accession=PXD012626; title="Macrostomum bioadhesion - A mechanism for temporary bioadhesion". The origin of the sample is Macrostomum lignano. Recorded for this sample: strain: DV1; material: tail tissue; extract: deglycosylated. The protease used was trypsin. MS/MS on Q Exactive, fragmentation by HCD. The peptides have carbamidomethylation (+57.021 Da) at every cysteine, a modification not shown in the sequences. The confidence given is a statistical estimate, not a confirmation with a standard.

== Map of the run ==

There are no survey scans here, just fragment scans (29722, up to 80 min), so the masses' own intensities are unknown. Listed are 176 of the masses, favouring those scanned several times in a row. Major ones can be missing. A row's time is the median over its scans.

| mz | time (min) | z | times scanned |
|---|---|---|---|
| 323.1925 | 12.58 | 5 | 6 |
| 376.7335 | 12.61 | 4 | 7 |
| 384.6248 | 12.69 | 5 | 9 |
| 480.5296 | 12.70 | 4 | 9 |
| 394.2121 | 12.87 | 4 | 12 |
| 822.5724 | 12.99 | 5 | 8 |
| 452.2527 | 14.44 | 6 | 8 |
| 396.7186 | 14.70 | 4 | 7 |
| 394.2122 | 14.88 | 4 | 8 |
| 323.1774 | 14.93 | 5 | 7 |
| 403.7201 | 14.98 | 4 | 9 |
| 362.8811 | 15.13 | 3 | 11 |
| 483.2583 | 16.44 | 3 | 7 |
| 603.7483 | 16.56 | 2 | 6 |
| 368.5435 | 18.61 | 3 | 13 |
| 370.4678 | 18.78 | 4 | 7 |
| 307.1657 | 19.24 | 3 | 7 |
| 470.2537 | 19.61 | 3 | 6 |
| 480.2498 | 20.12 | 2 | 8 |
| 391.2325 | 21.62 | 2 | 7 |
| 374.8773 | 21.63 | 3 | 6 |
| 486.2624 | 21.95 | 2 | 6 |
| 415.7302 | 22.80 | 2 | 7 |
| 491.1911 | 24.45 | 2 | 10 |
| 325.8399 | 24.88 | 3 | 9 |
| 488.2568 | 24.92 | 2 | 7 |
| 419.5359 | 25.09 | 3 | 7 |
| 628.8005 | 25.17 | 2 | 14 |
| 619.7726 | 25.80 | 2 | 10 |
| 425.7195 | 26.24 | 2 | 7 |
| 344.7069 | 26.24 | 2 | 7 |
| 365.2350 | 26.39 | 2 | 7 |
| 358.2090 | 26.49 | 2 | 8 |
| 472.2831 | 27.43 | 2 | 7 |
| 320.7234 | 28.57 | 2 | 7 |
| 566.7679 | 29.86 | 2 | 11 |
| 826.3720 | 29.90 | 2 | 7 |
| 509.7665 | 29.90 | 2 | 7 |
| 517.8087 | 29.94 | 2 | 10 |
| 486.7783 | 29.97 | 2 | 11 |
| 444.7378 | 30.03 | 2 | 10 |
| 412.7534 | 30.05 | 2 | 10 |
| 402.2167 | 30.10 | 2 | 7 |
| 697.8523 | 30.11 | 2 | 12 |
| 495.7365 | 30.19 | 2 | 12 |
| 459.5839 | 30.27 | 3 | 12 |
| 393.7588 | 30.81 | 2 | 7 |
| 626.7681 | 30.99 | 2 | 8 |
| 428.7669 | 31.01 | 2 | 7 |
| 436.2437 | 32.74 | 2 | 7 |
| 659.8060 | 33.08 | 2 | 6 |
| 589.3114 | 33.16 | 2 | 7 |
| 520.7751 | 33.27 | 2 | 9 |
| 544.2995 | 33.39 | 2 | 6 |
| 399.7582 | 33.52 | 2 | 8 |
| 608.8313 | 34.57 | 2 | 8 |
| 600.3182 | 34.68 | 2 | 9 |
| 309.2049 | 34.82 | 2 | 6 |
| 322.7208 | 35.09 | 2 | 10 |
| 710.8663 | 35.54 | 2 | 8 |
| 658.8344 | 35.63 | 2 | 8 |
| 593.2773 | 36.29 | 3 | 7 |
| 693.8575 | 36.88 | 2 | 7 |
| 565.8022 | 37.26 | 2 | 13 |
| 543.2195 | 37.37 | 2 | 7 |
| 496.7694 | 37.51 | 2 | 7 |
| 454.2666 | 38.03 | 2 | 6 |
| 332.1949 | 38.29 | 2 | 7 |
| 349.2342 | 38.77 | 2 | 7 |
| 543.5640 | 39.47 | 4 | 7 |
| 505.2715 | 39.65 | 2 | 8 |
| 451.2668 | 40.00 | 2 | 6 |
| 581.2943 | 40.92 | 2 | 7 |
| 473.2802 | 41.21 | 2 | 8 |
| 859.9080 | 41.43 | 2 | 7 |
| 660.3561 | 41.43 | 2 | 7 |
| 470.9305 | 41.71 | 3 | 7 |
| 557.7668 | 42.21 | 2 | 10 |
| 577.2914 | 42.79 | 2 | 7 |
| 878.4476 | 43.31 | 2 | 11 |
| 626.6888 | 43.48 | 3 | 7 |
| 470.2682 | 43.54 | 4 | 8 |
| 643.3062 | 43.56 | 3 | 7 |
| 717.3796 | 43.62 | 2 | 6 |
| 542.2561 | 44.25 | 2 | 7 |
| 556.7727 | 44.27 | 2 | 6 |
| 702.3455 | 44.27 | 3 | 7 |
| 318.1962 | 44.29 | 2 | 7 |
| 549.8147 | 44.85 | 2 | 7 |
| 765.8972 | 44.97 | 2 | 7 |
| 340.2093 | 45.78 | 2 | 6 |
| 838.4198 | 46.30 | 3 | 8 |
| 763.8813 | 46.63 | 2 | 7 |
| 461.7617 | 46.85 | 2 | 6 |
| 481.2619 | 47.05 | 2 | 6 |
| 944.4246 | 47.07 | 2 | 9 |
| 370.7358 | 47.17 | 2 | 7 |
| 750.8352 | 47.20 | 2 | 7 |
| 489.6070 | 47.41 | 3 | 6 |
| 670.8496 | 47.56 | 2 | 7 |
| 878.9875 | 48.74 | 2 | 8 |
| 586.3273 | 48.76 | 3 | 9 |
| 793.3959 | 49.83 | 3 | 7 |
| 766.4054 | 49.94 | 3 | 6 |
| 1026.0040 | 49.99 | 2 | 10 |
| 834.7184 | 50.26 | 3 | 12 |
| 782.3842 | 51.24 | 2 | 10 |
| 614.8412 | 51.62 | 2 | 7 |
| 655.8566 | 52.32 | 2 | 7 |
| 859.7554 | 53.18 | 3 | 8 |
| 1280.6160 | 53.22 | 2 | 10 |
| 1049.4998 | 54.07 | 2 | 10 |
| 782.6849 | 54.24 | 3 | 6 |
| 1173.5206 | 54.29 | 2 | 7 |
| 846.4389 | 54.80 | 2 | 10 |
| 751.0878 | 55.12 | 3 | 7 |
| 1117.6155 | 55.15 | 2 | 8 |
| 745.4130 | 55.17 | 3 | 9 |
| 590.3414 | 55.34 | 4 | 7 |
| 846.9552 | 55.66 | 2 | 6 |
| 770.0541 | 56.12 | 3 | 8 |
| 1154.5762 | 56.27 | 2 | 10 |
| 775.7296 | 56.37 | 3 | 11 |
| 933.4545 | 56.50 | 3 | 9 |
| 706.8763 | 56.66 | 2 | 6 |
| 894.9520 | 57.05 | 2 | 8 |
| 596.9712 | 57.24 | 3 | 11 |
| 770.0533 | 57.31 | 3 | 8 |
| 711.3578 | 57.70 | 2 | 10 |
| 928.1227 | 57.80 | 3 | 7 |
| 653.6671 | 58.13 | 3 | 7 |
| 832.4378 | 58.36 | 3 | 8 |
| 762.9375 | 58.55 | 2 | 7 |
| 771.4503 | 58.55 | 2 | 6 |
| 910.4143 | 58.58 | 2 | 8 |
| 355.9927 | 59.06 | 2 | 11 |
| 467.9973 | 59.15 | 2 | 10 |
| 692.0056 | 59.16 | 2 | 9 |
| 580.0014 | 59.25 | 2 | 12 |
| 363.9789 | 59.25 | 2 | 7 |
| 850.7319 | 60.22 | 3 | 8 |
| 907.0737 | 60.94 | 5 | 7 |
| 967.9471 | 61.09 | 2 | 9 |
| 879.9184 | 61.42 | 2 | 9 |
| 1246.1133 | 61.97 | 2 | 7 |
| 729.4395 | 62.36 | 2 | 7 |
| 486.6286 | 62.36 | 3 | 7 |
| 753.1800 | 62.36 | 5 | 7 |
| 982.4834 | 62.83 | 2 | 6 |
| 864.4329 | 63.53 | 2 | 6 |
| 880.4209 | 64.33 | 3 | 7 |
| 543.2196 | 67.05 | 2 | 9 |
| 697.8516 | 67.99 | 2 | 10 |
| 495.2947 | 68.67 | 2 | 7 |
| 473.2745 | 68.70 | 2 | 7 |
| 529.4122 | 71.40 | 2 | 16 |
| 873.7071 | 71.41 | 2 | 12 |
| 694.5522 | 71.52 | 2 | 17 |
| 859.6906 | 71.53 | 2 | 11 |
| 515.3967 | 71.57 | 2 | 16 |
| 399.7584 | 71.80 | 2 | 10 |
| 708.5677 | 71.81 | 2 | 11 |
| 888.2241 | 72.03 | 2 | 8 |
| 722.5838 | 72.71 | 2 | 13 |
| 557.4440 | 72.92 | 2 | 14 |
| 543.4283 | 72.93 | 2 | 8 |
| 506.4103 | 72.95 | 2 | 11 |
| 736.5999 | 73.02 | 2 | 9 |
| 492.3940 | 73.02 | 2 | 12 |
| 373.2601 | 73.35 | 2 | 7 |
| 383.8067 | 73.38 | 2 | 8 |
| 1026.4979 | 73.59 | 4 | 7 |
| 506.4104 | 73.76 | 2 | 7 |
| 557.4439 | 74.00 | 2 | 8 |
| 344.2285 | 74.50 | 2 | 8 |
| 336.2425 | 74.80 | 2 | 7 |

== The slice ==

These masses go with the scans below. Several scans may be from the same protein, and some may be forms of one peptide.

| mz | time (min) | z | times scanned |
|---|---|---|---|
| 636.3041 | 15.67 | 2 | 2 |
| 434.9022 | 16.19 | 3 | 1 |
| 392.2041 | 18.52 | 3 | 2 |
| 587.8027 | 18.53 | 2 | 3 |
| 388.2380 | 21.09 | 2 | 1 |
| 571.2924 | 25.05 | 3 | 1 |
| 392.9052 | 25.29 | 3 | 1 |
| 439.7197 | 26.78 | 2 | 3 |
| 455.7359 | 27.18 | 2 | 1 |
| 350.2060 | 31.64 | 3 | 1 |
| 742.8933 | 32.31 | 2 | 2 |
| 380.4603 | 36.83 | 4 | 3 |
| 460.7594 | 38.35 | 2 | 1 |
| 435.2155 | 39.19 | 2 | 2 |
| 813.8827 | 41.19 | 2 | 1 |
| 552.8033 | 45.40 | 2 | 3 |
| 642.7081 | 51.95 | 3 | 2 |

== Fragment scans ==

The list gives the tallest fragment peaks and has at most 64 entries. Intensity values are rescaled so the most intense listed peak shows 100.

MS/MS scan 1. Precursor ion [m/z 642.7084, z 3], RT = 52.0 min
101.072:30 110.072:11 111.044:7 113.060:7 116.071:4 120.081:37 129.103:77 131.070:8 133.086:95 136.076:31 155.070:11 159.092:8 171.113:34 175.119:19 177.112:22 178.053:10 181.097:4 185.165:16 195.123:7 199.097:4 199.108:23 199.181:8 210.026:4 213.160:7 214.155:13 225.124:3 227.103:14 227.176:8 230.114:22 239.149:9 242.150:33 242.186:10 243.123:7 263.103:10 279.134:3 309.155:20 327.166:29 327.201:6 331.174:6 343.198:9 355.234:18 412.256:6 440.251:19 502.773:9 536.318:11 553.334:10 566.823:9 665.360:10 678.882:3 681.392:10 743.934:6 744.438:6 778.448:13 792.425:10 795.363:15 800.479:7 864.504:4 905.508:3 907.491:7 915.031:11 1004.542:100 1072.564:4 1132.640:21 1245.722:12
Fragment annotation: 175.119 (y1); 536.318 (y4); 665.360 (y5); 778.448 (y6); 907.491 (y7); 1004.542 (y8); 502.773 (y8^2); 1132.640 (y9); 566.823 (y9^2); 1245.722 (y10); 743.934 (y12^2); 800.479 (y13^2); 864.504 (y14^2); 915.031 (y15^2); 199.108 (b2); 327.166 (b3); 440.251 (b4); 553.334 (b5); 681.392 (b6); 678.882 (y11-17^2); 181.097 (b2-18); 309.155 (b3-18); 171.113 (a2); 412.256 (a4); 199.181 (IL-28 internal); 214.155 (QI-28 internal); 227.103 (PE internal); 227.176 (IL internal); 230.114 (TQ internal); 242.150 (QI internal); 242.186 (IK internal); 343.198 (TQI internal); 355.234 (QIL internal); 101.072 (Imm-Q); 120.081 (Imm-F); 744.438 (y12^2 isotope)
Best match: PTQILQIKPELELTFR [99%]

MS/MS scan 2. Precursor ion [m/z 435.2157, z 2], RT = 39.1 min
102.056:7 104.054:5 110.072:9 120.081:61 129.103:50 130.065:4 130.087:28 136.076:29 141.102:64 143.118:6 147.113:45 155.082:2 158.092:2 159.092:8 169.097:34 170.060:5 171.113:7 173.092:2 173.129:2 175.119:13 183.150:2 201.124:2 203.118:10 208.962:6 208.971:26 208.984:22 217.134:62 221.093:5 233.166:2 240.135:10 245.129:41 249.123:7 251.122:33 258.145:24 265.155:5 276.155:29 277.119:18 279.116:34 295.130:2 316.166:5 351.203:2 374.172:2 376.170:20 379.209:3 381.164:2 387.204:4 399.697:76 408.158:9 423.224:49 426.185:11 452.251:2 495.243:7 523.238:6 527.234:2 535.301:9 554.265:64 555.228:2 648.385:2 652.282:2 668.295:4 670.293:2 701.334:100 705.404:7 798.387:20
Fragment annotation: 147.113 (y1); 276.155 (y2); 423.224 (y3); 554.265 (y4); 701.334 (y5); 798.387 (y6); 399.697 (y6^2); 169.097 (b2); 316.166 (b3); 129.103 (y1-18); 130.087 (y1-17); 258.145 (y2-18); 141.102 (a2); 217.134 (PF-28 internal); 245.129 (PF internal); 249.123 (FE-28 internal); 251.122 (FM-28 internal); 277.119 (FE internal); 279.116 (FM internal); 376.170 (PFM internal); 408.158 (MFE internal); 426.185 (FMF internal); 523.238 (PFMF internal); 555.228 (FMFE internal); 652.282 (PFMFE internal); 102.056 (Imm-E); 104.054 (Imm-M); 120.081 (Imm-F)
Best match: APFMFEK [99%]

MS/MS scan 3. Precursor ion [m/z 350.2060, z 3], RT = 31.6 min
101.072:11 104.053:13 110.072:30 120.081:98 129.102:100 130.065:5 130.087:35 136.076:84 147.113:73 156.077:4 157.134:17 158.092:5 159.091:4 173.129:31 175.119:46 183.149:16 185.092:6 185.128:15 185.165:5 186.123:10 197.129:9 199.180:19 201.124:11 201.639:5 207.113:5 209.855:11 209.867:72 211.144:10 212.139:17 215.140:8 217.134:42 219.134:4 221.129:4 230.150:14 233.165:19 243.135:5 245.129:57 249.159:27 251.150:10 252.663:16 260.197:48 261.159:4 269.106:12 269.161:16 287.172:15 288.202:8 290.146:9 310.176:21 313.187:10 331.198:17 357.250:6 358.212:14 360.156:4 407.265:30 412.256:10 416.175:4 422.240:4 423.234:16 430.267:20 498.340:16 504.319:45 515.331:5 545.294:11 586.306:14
Fragment annotation: 147.113 (y1); 260.197 (y2); 407.265 (y3); 504.319 (y4); 252.663 (y4^2); 310.176 (y5^2); 230.150 (b2); 331.198 (b3); 430.267 (b4); 545.294 (b5); 129.102 (y1-18); 130.087 (y1-17); 212.139 (b2-18); 313.187 (b3-18); 412.256 (b4-18); 358.212 (PFL internal); 360.156 (DPF internal); 120.081 (Imm-F)
Best match: KTTVDPFLK [99%]

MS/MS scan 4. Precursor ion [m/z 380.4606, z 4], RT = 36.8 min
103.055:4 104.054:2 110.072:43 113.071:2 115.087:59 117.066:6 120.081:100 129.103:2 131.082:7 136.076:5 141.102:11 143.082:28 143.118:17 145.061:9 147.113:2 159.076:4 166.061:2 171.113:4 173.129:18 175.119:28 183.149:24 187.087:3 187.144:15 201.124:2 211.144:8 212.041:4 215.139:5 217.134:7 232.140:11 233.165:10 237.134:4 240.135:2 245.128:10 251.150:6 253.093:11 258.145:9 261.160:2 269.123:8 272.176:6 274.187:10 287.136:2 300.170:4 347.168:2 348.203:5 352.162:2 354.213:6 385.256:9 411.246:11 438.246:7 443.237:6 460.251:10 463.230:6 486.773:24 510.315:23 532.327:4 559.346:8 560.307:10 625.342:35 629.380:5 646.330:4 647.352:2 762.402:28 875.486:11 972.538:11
Fragment annotation: 175.119 (y1); 274.187 (y2); 411.246 (y3); 510.315 (y4); 625.342 (y5); 762.402 (y6); 875.486 (y7); 438.246 (y7^2); 972.538 (y8); 486.773 (y8^2); 560.307 (y9^2); 143.082 (b2); 287.136 (b4); 269.123 (b4-18); 115.087 (a2); 117.066 (SG-28 internal); 131.082 (AS-28 internal); 143.118 (GI-28 internal); 145.061 (SG internal); 159.076 (AS internal); 171.113 (GI internal); 183.149 (PL-28 internal); 211.144 (PL internal); 217.134 (FP-28 internal); 233.165 (IF-28 internal); 237.134 (VH internal); 240.135 (SGI-18 internal); 245.128 (FP internal); 251.150 (LH internal); 253.093 (HD internal); 258.145 (SGI internal); 261.160 (IF internal); 348.203 (PLH internal); 352.162 (HDV internal); 463.230 (PLHD internal); 110.072 (Imm-H); 120.081 (Imm-F)
Best match: AASGIFPLHDVHVR [99%]

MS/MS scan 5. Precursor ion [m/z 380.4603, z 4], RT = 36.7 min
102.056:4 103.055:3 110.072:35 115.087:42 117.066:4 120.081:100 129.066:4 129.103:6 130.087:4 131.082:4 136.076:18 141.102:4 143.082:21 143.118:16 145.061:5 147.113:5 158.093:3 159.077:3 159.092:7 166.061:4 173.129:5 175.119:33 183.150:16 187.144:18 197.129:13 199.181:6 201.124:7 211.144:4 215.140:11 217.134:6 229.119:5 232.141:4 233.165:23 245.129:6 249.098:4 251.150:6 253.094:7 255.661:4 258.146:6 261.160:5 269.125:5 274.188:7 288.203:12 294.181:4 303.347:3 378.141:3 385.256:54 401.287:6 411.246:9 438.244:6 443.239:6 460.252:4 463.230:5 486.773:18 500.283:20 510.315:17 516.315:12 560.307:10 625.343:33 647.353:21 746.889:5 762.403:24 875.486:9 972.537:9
The same precursor as scan 4 and at about the same time. The peaks in common include that scan's y4, y5, y6, y7, y7^2, y8, y8^2 and y9^2.
Fragment annotation: 175.119 (y1); 274.188 (y2); 411.246 (y3); 510.315 (y4); 255.661 (y4^2); 625.343 (y5); 762.403 (y6); 875.486 (y7); 438.244 (y7^2); 972.537 (y8); 486.773 (y8^2); 560.307 (y9^2); 143.082 (b2); 158.093 (y1-17); 269.125 (b4-18); 115.087 (a2); 117.066 (SG-28 internal); 131.082 (AS-28 internal); 145.061 (SG internal); 159.077 (AS internal); 183.150 (PL-28 internal); 211.144 (PL internal); 217.134 (FP-28 internal); 233.165 (IF-28 internal); 245.129 (FP internal); 251.150 (LH internal); 253.094 (HD internal); 258.146 (SGI internal); 261.160 (IF internal); 463.230 (PLHD internal); 110.072 (Imm-H); 120.081 (Imm-F)
Best match: AASGIFPLHDVHVR [99%]

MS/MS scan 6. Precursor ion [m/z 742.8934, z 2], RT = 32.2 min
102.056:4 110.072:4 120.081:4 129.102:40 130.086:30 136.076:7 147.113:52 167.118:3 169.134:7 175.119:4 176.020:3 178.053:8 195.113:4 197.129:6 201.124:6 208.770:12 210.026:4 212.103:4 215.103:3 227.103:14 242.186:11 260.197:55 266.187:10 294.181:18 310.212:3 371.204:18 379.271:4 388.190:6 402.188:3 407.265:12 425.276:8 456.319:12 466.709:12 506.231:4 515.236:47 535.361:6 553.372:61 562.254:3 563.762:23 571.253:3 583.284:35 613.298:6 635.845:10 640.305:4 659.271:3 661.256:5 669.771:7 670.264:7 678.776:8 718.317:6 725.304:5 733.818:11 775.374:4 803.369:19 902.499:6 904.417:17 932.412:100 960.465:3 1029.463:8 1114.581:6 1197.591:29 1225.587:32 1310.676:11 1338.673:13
Fragment annotation: 147.113 (y1); 260.197 (y2); 456.319 (y4); 553.372 (y5); 902.499 (y8); 1114.581 (y10); 635.845 (y11^2); 215.103 (b2); 371.204 (b3); 583.284 (b5); 640.305 (b6); 803.369 (b7); 402.188 (b7^2); 932.412 (b8); 466.709 (b8^2); 1029.463 (b9); 515.236 (b9^2); 563.762 (b10^2); 1225.587 (b11); 613.298 (b11^2); 1338.673 (b12); 129.102 (y1-18); 130.086 (y1-17); 242.186 (y2-18); 506.231 (b9-18^2); 775.374 (a7); 904.417 (a8); 1197.591 (a11); 1310.676 (a12); 167.118 (PP-28 internal); 169.134 (PV-28 internal); 195.113 (PP internal); 197.129 (PV internal); 227.103 (EP internal); 294.181 (PPV internal); 310.212 (PVL internal); 407.265 (PPVL internal); 659.271 (PDGYEP internal); 102.056 (Imm-E); 136.076 (Imm-Y)
Best match: VDRPDGYEPPVLK [99%]

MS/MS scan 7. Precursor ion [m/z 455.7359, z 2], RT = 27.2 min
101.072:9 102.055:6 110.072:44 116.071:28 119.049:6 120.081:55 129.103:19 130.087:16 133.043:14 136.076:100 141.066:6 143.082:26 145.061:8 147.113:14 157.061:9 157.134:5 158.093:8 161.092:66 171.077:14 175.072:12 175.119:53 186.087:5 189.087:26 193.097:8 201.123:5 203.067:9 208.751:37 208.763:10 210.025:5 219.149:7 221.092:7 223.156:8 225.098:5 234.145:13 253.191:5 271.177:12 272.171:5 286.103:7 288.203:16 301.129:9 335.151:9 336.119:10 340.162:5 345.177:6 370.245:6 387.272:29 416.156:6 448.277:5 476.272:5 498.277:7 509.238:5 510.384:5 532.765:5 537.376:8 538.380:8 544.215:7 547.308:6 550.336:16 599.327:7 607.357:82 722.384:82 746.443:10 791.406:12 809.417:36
Fragment annotation: 175.119 (y1); 288.203 (y2); 387.272 (y3); 550.336 (y4); 607.357 (y5); 722.384 (y6); 809.417 (y7); 189.087 (b2); 158.093 (y1-17); 271.177 (y2-17); 370.245 (y3-17); 791.406 (y7-18); 171.077 (b2-18); 286.103 (b3-18); 161.092 (a2); 175.072 (SD-28 internal); 193.097 (GY-28 internal); 203.067 (SD internal); 221.092 (GY internal); 336.119 (DGY internal); 136.076 (Imm-Y)
Best match: TSDGYVLR [99%]

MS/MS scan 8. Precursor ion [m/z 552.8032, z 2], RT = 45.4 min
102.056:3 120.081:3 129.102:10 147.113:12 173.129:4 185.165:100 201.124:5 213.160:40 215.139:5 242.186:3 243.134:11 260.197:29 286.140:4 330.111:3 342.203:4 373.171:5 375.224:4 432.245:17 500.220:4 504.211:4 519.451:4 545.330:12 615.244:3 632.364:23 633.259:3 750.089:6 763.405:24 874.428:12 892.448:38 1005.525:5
Fragment annotation: 147.113 (y1); 260.197 (y2); 375.224 (y3); 432.245 (y4); 545.330 (y5); 632.364 (y6); 763.405 (y7); 892.448 (y8); 1005.525 (y9); 213.160 (b2); 342.203 (b3); 129.102 (y1-18); 242.186 (y2-18); 874.428 (y8-18); 185.165 (a2); 173.129 (SL-28 internal); 201.124 (SL internal); 215.139 (LE-28 internal); 243.134 (LE internal); 286.140 (LGD internal); 373.171 (SLGD internal); 102.056 (Imm-E)
Best match: VLEMSLGDLK [99%]

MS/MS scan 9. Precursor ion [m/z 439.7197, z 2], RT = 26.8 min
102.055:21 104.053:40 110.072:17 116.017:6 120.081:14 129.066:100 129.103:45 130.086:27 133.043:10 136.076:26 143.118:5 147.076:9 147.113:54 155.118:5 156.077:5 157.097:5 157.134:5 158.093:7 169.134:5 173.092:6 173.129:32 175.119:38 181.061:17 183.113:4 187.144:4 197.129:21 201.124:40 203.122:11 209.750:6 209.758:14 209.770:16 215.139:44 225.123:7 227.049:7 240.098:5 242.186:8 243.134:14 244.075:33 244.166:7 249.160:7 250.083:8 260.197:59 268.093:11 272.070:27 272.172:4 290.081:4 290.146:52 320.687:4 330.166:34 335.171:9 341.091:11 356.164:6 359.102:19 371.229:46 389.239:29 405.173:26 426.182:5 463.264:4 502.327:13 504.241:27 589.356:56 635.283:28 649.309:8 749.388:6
Fragment annotation: 147.113 (y1); 260.197 (y2); 389.239 (y3); 502.327 (y4); 589.356 (y5); 749.388 (y6); 290.081 (b2); 129.103 (y1-18); 130.086 (y1-17); 242.186 (y2-18); 371.229 (y3-18); 272.070 (b2-18); 359.102 (b3-18); 102.055 (a1); 330.166 (SIE internal); 133.043 (Imm-C(cam))
Best match: ECSIELK [99%]

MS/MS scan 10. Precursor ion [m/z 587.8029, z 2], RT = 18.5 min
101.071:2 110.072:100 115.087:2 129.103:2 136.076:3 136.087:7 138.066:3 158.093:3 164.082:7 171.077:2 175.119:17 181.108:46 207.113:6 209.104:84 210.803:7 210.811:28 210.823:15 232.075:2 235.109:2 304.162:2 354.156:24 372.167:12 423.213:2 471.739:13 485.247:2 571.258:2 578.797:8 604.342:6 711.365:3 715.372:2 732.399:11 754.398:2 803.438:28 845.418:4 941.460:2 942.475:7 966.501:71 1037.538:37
Fragment annotation: 175.119 (y1); 604.342 (y5); 732.399 (y6); 803.438 (y7); 966.501 (y8); 1037.538 (y9); 209.104 (b2); 372.167 (b3); 571.258 (b5); 158.093 (y1-17); 715.372 (y6-17); 354.156 (b3-18); 181.108 (a2); 578.797 (p-18^2); 207.113 (AY-28 internal); 235.109 (AY internal); 101.071 (Imm-Q); 110.072 (Imm-H); 136.076 (Imm-Y)
Best match: HAYAQSTQIR [99%]

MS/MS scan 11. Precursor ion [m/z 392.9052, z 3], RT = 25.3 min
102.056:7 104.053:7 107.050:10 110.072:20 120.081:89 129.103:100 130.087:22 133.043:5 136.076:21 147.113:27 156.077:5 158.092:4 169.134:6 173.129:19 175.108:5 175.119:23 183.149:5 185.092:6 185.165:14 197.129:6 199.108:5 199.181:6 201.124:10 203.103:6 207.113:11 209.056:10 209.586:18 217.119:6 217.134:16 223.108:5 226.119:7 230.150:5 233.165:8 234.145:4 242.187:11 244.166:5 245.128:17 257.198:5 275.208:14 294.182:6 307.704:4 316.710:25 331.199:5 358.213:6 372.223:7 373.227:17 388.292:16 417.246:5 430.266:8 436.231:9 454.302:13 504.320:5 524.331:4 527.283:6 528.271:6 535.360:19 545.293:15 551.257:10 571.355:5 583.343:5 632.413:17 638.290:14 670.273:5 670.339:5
Against scan 3, the neutral mass is about 128.10 Da heavier. Recurring here: that scan's b2, b3, b4, b5 and y1. Shifted by that mass, divided by the ion's charge: that scan's y2 to 388.292 (y3 here), y3 to 535.360 (y4 here), y4 to 632.413 (y5 here), y4^2 to 316.710 (y5^2 here).
Fragment annotation: 147.113 (y1); 275.208 (y2); 388.292 (y3); 535.360 (y4); 632.413 (y5); 316.710 (y5^2); 230.150 (b2); 331.199 (b3); 430.266 (b4); 545.293 (b5); 129.103 (y1-18); 130.087 (y1-17); 257.198 (y2-18); 527.283 (b5-18); 528.271 (b5-17); 358.213 (PFL internal); 120.081 (Imm-F)
Best match: KTTVDPFLKK [99%]

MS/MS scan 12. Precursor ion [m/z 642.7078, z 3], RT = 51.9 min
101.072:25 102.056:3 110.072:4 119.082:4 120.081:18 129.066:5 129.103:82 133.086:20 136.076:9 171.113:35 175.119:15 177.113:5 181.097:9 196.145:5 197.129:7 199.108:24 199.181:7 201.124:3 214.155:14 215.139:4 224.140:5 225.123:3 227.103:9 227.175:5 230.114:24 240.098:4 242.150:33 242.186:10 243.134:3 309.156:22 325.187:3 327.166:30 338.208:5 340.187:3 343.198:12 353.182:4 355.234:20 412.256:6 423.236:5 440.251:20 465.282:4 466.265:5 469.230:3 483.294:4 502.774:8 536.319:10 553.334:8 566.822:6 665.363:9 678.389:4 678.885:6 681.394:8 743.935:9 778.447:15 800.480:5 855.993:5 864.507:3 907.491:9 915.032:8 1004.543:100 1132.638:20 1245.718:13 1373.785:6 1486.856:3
Same precursor as scan 1 and at about the same time. The peaks in common include that scan's y8^2, y9, y9^2, y10, y12^2, y13^2, y14^2 and y15^2.
Fragment annotation: 175.119 (y1); 423.236 (y3); 536.319 (y4); 665.363 (y5); 778.447 (y6); 907.491 (y7); 1004.543 (y8); 502.774 (y8^2); 1132.638 (y9); 566.822 (y9^2); 1245.718 (y10); 1373.785 (y11); 1486.856 (y12); 743.935 (y12^2); 800.480 (y13^2); 864.507 (y14^2); 915.032 (y15^2); 199.108 (b2); 327.166 (b3); 440.251 (b4); 553.334 (b5); 681.394 (b6); 678.389 (y11-18^2); 678.885 (y11-17^2); 855.993 (y14-17^2); 181.097 (b2-18); 309.156 (b3-18); 171.113 (a2); 412.256 (a4); 197.129 (LT-18 internal); 199.181 (IL-28 internal); 214.155 (QI-28 internal); 215.139 (LT internal); 225.123 (EL-18 internal); 227.103 (PE internal); 227.175 (IL internal); 230.114 (TQ internal); 242.150 (QI internal); 242.186 (IK internal); 243.134 (EL internal); 325.187 (TQI-18 internal); 340.187 (PEL internal); 343.198 (TQI internal); 355.234 (QIL internal); 469.230 (PELE internal); 483.294 (QILQ internal); 101.072 (Imm-Q); 102.056 (Imm-E); 120.081 (Imm-F)
Best match: PTQILQIKPELELTFR [99%]

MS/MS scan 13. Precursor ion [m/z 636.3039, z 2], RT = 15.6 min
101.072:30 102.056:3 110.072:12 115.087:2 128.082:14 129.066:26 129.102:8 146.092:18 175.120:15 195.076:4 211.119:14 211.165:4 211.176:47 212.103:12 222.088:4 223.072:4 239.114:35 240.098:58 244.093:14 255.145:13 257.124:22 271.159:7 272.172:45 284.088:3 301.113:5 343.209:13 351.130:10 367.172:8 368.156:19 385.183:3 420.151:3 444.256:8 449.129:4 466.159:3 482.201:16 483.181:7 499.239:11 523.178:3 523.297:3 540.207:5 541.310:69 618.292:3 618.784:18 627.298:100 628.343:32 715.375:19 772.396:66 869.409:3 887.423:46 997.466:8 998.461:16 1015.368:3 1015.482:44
Fragment annotation: 175.120 (y1); 272.172 (y2); 343.209 (y3); 444.256 (y4); 541.310 (y5); 628.343 (y6); 715.375 (y7); 772.396 (y8); 887.423 (y9); 1015.482 (y10); 257.124 (b2); 385.183 (b3); 255.145 (y2-17); 523.297 (y5-18); 869.409 (y9-18); 997.466 (y10-18); 998.461 (y10-17); 499.239 (y10-18^2); 239.114 (b2-18); 240.098 (b2-17); 367.172 (b3-18); 368.156 (b3-17); 482.201 (b4-18); 483.181 (b4-17); 540.207 (b5-17); 101.072 (a1); 627.298 (p-18^2); 244.093 (QD internal); 301.113 (QDG internal)
Best match: QQQDGSSPTAPR [99%]

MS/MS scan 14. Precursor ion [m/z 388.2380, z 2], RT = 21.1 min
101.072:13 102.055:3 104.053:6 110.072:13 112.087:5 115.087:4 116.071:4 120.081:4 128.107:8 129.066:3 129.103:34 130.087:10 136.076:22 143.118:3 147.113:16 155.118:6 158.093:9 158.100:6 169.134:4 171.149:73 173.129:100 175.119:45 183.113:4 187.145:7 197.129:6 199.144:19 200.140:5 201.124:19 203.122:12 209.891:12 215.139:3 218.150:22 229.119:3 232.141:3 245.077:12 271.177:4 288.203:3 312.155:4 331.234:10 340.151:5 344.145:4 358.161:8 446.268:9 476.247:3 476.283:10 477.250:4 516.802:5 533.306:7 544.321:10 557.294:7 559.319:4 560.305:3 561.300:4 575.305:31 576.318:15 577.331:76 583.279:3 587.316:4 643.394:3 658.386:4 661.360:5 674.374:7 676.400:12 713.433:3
Fragment annotation: 175.119 (y1); 288.203 (y2); 476.283 (y4); 577.331 (y5); 676.400 (y6); 199.144 (b2); 158.093 (y1-17); 271.177 (y2-17); 559.319 (y5-18); 560.305 (y5-17); 658.386 (y6-18); 171.149 (a2); 112.087 (Imm-R-17)
Best match: VVTSTLR [85%]

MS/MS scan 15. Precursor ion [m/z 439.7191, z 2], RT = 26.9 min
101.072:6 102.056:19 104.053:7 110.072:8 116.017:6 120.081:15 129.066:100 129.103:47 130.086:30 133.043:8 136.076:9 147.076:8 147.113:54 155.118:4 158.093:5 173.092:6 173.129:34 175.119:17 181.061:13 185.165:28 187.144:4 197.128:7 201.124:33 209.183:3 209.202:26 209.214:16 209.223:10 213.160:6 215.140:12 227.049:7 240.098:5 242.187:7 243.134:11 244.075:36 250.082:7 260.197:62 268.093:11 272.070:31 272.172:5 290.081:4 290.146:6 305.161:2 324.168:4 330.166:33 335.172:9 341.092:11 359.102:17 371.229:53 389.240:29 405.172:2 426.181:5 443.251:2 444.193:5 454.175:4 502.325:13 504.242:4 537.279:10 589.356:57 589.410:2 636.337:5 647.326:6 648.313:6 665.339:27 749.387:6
Same precursor as scan 9 and at about the same time. The peaks in common include scan 9's b2, y1, y2, y3, y4, y5 and y6.
Fragment annotation: 147.113 (y1); 260.197 (y2); 389.240 (y3); 502.325 (y4); 589.356 (y5); 749.387 (y6); 290.081 (b2); 129.103 (y1-18); 130.086 (y1-17); 242.187 (y2-18); 371.229 (y3-18); 272.070 (b2-18); 359.102 (b3-18); 102.056 (a1); 330.166 (SIE internal); 443.251 (SIEL internal); 133.043 (Imm-C(cam))
Best match: ECSIELK [99%]

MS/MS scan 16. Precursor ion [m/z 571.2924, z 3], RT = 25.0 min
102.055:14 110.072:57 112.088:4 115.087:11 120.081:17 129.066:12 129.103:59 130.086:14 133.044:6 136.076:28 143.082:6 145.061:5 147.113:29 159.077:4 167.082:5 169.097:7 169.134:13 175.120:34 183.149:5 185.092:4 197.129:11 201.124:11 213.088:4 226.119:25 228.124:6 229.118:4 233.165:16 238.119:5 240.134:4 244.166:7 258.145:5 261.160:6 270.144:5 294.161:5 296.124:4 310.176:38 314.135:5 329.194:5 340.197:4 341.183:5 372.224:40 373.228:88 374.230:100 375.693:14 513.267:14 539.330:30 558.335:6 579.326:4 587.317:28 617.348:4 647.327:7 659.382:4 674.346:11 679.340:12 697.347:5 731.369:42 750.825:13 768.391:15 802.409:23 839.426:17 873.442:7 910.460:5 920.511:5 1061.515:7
Fragment annotation: 175.120 (y1); 587.317 (y5); 294.161 (y5^2); 674.346 (y6); 731.369 (y7); 802.409 (y8); 873.442 (y9); 679.340 (y15^2); 258.145 (b2); 513.267 (b5); 697.347 (b7); 768.391 (b8); 839.426 (b9); 910.460 (b10); 240.134 (b2-18); 169.097 (b3-18^2); 375.693 (b8-18^2); 296.124 (EPS-18 internal); 314.135 (EPS internal); 102.055 (Imm-E); 112.088 (Imm-R-17)
Best match: KEPSAPSAAAAGSPDSLR [99%]

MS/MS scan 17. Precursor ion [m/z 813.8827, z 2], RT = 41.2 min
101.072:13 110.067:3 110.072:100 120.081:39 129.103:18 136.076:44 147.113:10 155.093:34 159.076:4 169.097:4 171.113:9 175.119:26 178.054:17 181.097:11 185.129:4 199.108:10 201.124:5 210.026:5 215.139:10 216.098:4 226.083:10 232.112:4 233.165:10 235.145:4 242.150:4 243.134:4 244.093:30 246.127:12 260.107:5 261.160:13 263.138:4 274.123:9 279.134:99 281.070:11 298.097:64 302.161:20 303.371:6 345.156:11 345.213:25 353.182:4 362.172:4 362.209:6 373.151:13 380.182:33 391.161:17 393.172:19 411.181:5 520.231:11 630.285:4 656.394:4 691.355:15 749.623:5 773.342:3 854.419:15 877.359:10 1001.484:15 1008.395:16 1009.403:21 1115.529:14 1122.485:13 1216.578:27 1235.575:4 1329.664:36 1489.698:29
Fragment annotation: 175.119 (y1); 691.355 (y6); 854.419 (y7); 1001.484 (y8); 1115.529 (y9); 1216.578 (y10); 1329.664 (y11); 1489.698 (y12); 298.097 (b2); 411.181 (b3); 773.342 (b6); 393.172 (b3-18); 215.139 (LT internal); 216.098 (TN internal); 246.127 (CL-28 internal); 274.123 (CL internal); 110.072 (Imm-H); 120.081 (Imm-F); 136.076 (Imm-Y)
Best match: HCLTNFYGMNLTR [99%]

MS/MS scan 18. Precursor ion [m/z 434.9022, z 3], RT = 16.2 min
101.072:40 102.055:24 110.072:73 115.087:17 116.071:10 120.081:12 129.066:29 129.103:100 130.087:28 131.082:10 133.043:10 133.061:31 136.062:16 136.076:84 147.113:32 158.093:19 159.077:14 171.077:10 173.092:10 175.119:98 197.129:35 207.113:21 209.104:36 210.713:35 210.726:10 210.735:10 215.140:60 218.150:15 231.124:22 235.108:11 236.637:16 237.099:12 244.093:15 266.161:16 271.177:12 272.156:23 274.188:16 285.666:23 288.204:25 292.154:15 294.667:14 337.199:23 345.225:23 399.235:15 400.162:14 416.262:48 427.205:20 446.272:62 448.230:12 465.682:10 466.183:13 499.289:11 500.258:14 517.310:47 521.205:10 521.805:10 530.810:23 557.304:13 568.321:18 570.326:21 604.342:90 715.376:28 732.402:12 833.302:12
Compared with scan 10, the neutral mass is about 128.09 Da heavier. Recurring here: that scan's y1, y5 and y6. Shifted by that mass: scan 10's b2 to 337.199 (b3 here), b3 to 500.258 (b4 here).
Fragment annotation: 175.119 (y1); 288.204 (y2); 416.262 (y3); 517.310 (y4); 604.342 (y5); 732.402 (y6); 266.161 (b2); 337.199 (b3); 500.258 (b4); 158.093 (y1-17); 271.177 (y2-17); 399.235 (y3-17); 715.376 (y6-17); 101.072 (Imm-Q); 110.072 (Imm-H); 136.076 (Imm-Y)
Best match: KHAYAQSTQIR [99%]

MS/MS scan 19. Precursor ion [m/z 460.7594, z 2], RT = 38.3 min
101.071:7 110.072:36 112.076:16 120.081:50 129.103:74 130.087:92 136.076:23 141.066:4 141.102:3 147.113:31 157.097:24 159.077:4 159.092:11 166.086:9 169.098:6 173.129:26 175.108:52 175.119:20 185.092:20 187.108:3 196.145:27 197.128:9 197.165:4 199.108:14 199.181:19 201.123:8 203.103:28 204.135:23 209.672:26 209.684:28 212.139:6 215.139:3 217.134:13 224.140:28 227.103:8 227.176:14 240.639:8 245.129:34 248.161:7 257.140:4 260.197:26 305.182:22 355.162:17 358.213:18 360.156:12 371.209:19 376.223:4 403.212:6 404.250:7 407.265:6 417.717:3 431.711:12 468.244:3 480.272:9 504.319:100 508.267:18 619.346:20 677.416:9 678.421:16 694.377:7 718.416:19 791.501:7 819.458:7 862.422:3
Compared with scan 3, this peptide measures about 128.09 Da lighter. The peaks in common include that scan's y1, y2, y3 and y4. Moved by the same mass: scan 3's b3 to 203.103 (b2 here).
Fragment annotation: 147.113 (y1); 260.197 (y2); 407.265 (y3); 504.319 (y4); 619.346 (y5); 718.416 (y6); 819.458 (y7); 203.103 (b2); 129.103 (y1-18); 130.087 (y1-17); 185.092 (b2-18); 175.108 (a2); 358.213 (PFL internal); 360.156 (DPF internal); 120.081 (Imm-F)
Best match: TTVDPFLK [99%]

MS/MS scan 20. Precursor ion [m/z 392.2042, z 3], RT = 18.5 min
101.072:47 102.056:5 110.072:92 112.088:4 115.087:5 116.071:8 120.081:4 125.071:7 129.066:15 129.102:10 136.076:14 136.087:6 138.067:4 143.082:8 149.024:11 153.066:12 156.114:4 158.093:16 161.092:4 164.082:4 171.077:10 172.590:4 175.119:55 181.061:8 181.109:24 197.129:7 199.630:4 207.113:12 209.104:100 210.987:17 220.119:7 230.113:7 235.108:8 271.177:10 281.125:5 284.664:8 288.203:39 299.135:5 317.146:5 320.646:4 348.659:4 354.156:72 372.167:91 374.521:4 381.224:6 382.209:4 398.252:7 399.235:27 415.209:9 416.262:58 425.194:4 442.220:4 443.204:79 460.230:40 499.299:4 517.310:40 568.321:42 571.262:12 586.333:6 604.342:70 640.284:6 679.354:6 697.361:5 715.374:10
The same neutral mass as scan 10, at another charge and at about the same time. Recurring here: that scan's b2, b3, b5, y1 and y5.
Fragment annotation: 175.119 (y1); 288.203 (y2); 416.262 (y3); 517.310 (y4); 604.342 (y5); 209.104 (b2); 372.167 (b3); 443.204 (b4); 571.262 (b5); 158.093 (y1-17); 271.177 (y2-17); 398.252 (y3-18); 399.235 (y3-17); 499.299 (y4-18); 586.333 (y5-18); 715.374 (y6-17); 354.156 (b3-18); 425.194 (b4-18); 640.284 (b6-18); 320.646 (b6-18^2); 181.109 (a2); 415.209 (a4); 207.113 (AY-28 internal); 230.113 (TQ internal); 235.108 (AY internal); 299.135 (QST-18 internal); 317.146 (QST internal); 101.072 (Imm-Q); 110.072 (Imm-H); 112.088 (Imm-R-17); 136.076 (Imm-Y)
Best match: HAYAQSTQIR [99%]

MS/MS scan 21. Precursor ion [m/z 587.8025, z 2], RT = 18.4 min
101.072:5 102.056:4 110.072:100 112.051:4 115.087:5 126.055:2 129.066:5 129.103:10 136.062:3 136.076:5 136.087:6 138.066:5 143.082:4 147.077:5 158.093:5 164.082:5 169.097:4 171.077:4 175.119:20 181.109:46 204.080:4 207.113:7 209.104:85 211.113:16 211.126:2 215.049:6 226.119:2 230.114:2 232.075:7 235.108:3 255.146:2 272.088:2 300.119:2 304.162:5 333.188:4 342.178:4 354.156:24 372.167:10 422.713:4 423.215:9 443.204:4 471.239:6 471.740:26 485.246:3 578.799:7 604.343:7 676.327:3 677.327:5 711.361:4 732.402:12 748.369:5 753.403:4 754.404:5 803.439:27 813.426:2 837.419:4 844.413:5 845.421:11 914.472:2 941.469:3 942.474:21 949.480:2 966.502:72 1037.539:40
Same neutral mass as scan 20, at another charge and at about the same time. The peaks in common include that scan's b2, b3, b4, y1 and y5.
Fragment annotation: 175.119 (y1); 604.343 (y5); 732.402 (y6); 803.439 (y7); 966.502 (y8); 1037.539 (y9); 209.104 (b2); 372.167 (b3); 443.204 (b4); 158.093 (y1-17); 949.480 (y8-17); 354.156 (b3-18); 181.109 (a2); 578.799 (p-18^2); 207.113 (AY-28 internal); 230.114 (TQ internal); 235.108 (AY internal); 101.072 (Imm-Q); 110.072 (Imm-H); 136.076 (Imm-Y)
Best match: HAYAQSTQIR [99%]

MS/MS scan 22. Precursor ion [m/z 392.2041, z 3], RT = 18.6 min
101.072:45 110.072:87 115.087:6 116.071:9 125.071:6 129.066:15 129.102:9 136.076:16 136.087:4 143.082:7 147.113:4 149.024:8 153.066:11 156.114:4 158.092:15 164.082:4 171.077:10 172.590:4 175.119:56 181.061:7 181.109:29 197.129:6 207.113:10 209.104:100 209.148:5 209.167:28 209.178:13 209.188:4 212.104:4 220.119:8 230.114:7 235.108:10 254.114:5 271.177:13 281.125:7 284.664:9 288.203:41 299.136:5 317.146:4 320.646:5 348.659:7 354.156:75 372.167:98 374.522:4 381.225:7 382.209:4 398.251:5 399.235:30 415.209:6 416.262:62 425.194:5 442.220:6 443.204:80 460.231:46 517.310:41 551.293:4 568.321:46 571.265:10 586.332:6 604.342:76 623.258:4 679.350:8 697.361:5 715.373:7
The same neutral mass as scan 21, at another charge and at about the same time. Recurring here: scan 21's b2, b3, b4, y1 and y5.
Fragment annotation: 175.119 (y1); 288.203 (y2); 416.262 (y3); 517.310 (y4); 604.342 (y5); 209.104 (b2); 372.167 (b3); 443.204 (b4); 571.265 (b5); 158.092 (y1-17); 271.177 (y2-17); 398.251 (y3-18); 399.235 (y3-17); 586.332 (y5-18); 715.373 (y6-17); 354.156 (b3-18); 425.194 (b4-18); 320.646 (b6-18^2); 181.109 (a2); 415.209 (a4); 207.113 (AY-28 internal); 212.104 (TQ-18 internal); 230.114 (TQ internal); 235.108 (AY internal); 299.136 (QST-18 internal); 317.146 (QST internal); 101.072 (Imm-Q); 110.072 (Imm-H); 136.076 (Imm-Y)
Best match: HAYAQSTQIR [99%]

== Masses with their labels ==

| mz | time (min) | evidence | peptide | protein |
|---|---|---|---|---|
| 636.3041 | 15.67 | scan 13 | QQQDGSSPTAPR | MSP domain-containing protein (A0A1I8J0K3) |
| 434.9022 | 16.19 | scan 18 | KHAYAQSTQIR | 40S ribosomal protein S3a (A0A267GAM0) |
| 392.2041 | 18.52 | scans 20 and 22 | HAYAQSTQIR | 40S ribosomal protein S3a (A0A267GAM0) |
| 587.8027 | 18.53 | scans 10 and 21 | HAYAQSTQIR | 40S ribosomal protein S3a (A0A267GAM0) |
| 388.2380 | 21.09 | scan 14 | VVTSTLR | MSP domain-containing protein (A0A1I8J0K3) |
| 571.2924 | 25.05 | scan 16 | KEPSAPSAAAAGSPDSLR | MSP domain-containing protein (A0A1I8J0K3) |
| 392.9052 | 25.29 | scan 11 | KTTVDPFLKK | 40S ribosomal protein S3a (A0A267GAM0) |
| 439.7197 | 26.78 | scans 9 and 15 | ECSIELK | 40S ribosomal protein S3a (A0A267GAM0) |
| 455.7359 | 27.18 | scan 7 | TSDGYVLR | 40S ribosomal protein S3a (A0A267GAM0) |
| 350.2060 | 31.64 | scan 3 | KTTVDPFLK | 40S ribosomal protein S3a (A0A267GAM0) |
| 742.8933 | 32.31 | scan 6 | VDRPDGYEPPVLK | 40S ribosomal protein S3a (A0A267GAM0) |
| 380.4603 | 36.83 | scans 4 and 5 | AASGIFPLHDVHVR | 40S ribosomal protein S3a (A0A267GAM0) |
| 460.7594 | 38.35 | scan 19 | TTVDPFLK | 40S ribosomal protein S3a (A0A267GAM0) |
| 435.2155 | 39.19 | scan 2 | APFMFEK | 40S ribosomal protein S3a (A0A267GAM0) |
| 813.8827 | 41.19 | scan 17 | HCLTNFYGMNLTR | 40S ribosomal protein S3a (A0A267GAM0) |
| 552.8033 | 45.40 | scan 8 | VLEMSLGDLK | 40S ribosomal protein S3a (A0A267GAM0) |
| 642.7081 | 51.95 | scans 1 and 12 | PTQILQIKPELELTFR | MSP domain-containing protein (A0A1I8J0K3) |

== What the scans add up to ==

- Scans 1, 12, 13, 14 and 16: 4 peptides of MSP domain-containing protein (A0A1I8J0K3). These scans cover residues 2-17, 23-29 and 167-196 of its 501 residues.
- Scans 2, 3, 4, 5, 6, 7, 8, 9, 10, 11, 15, 17, 18, 19, 20, 21 and 22: 12 peptides of 40S ribosomal protein S3a (BOX15_Mlig032962g1, A0A267GAM0). These scans cover residues 18-27, 34-40, 65-74, 96-108, 130-137, 153-163, 176-182, 200-213 and 250-262 of its 264 residues.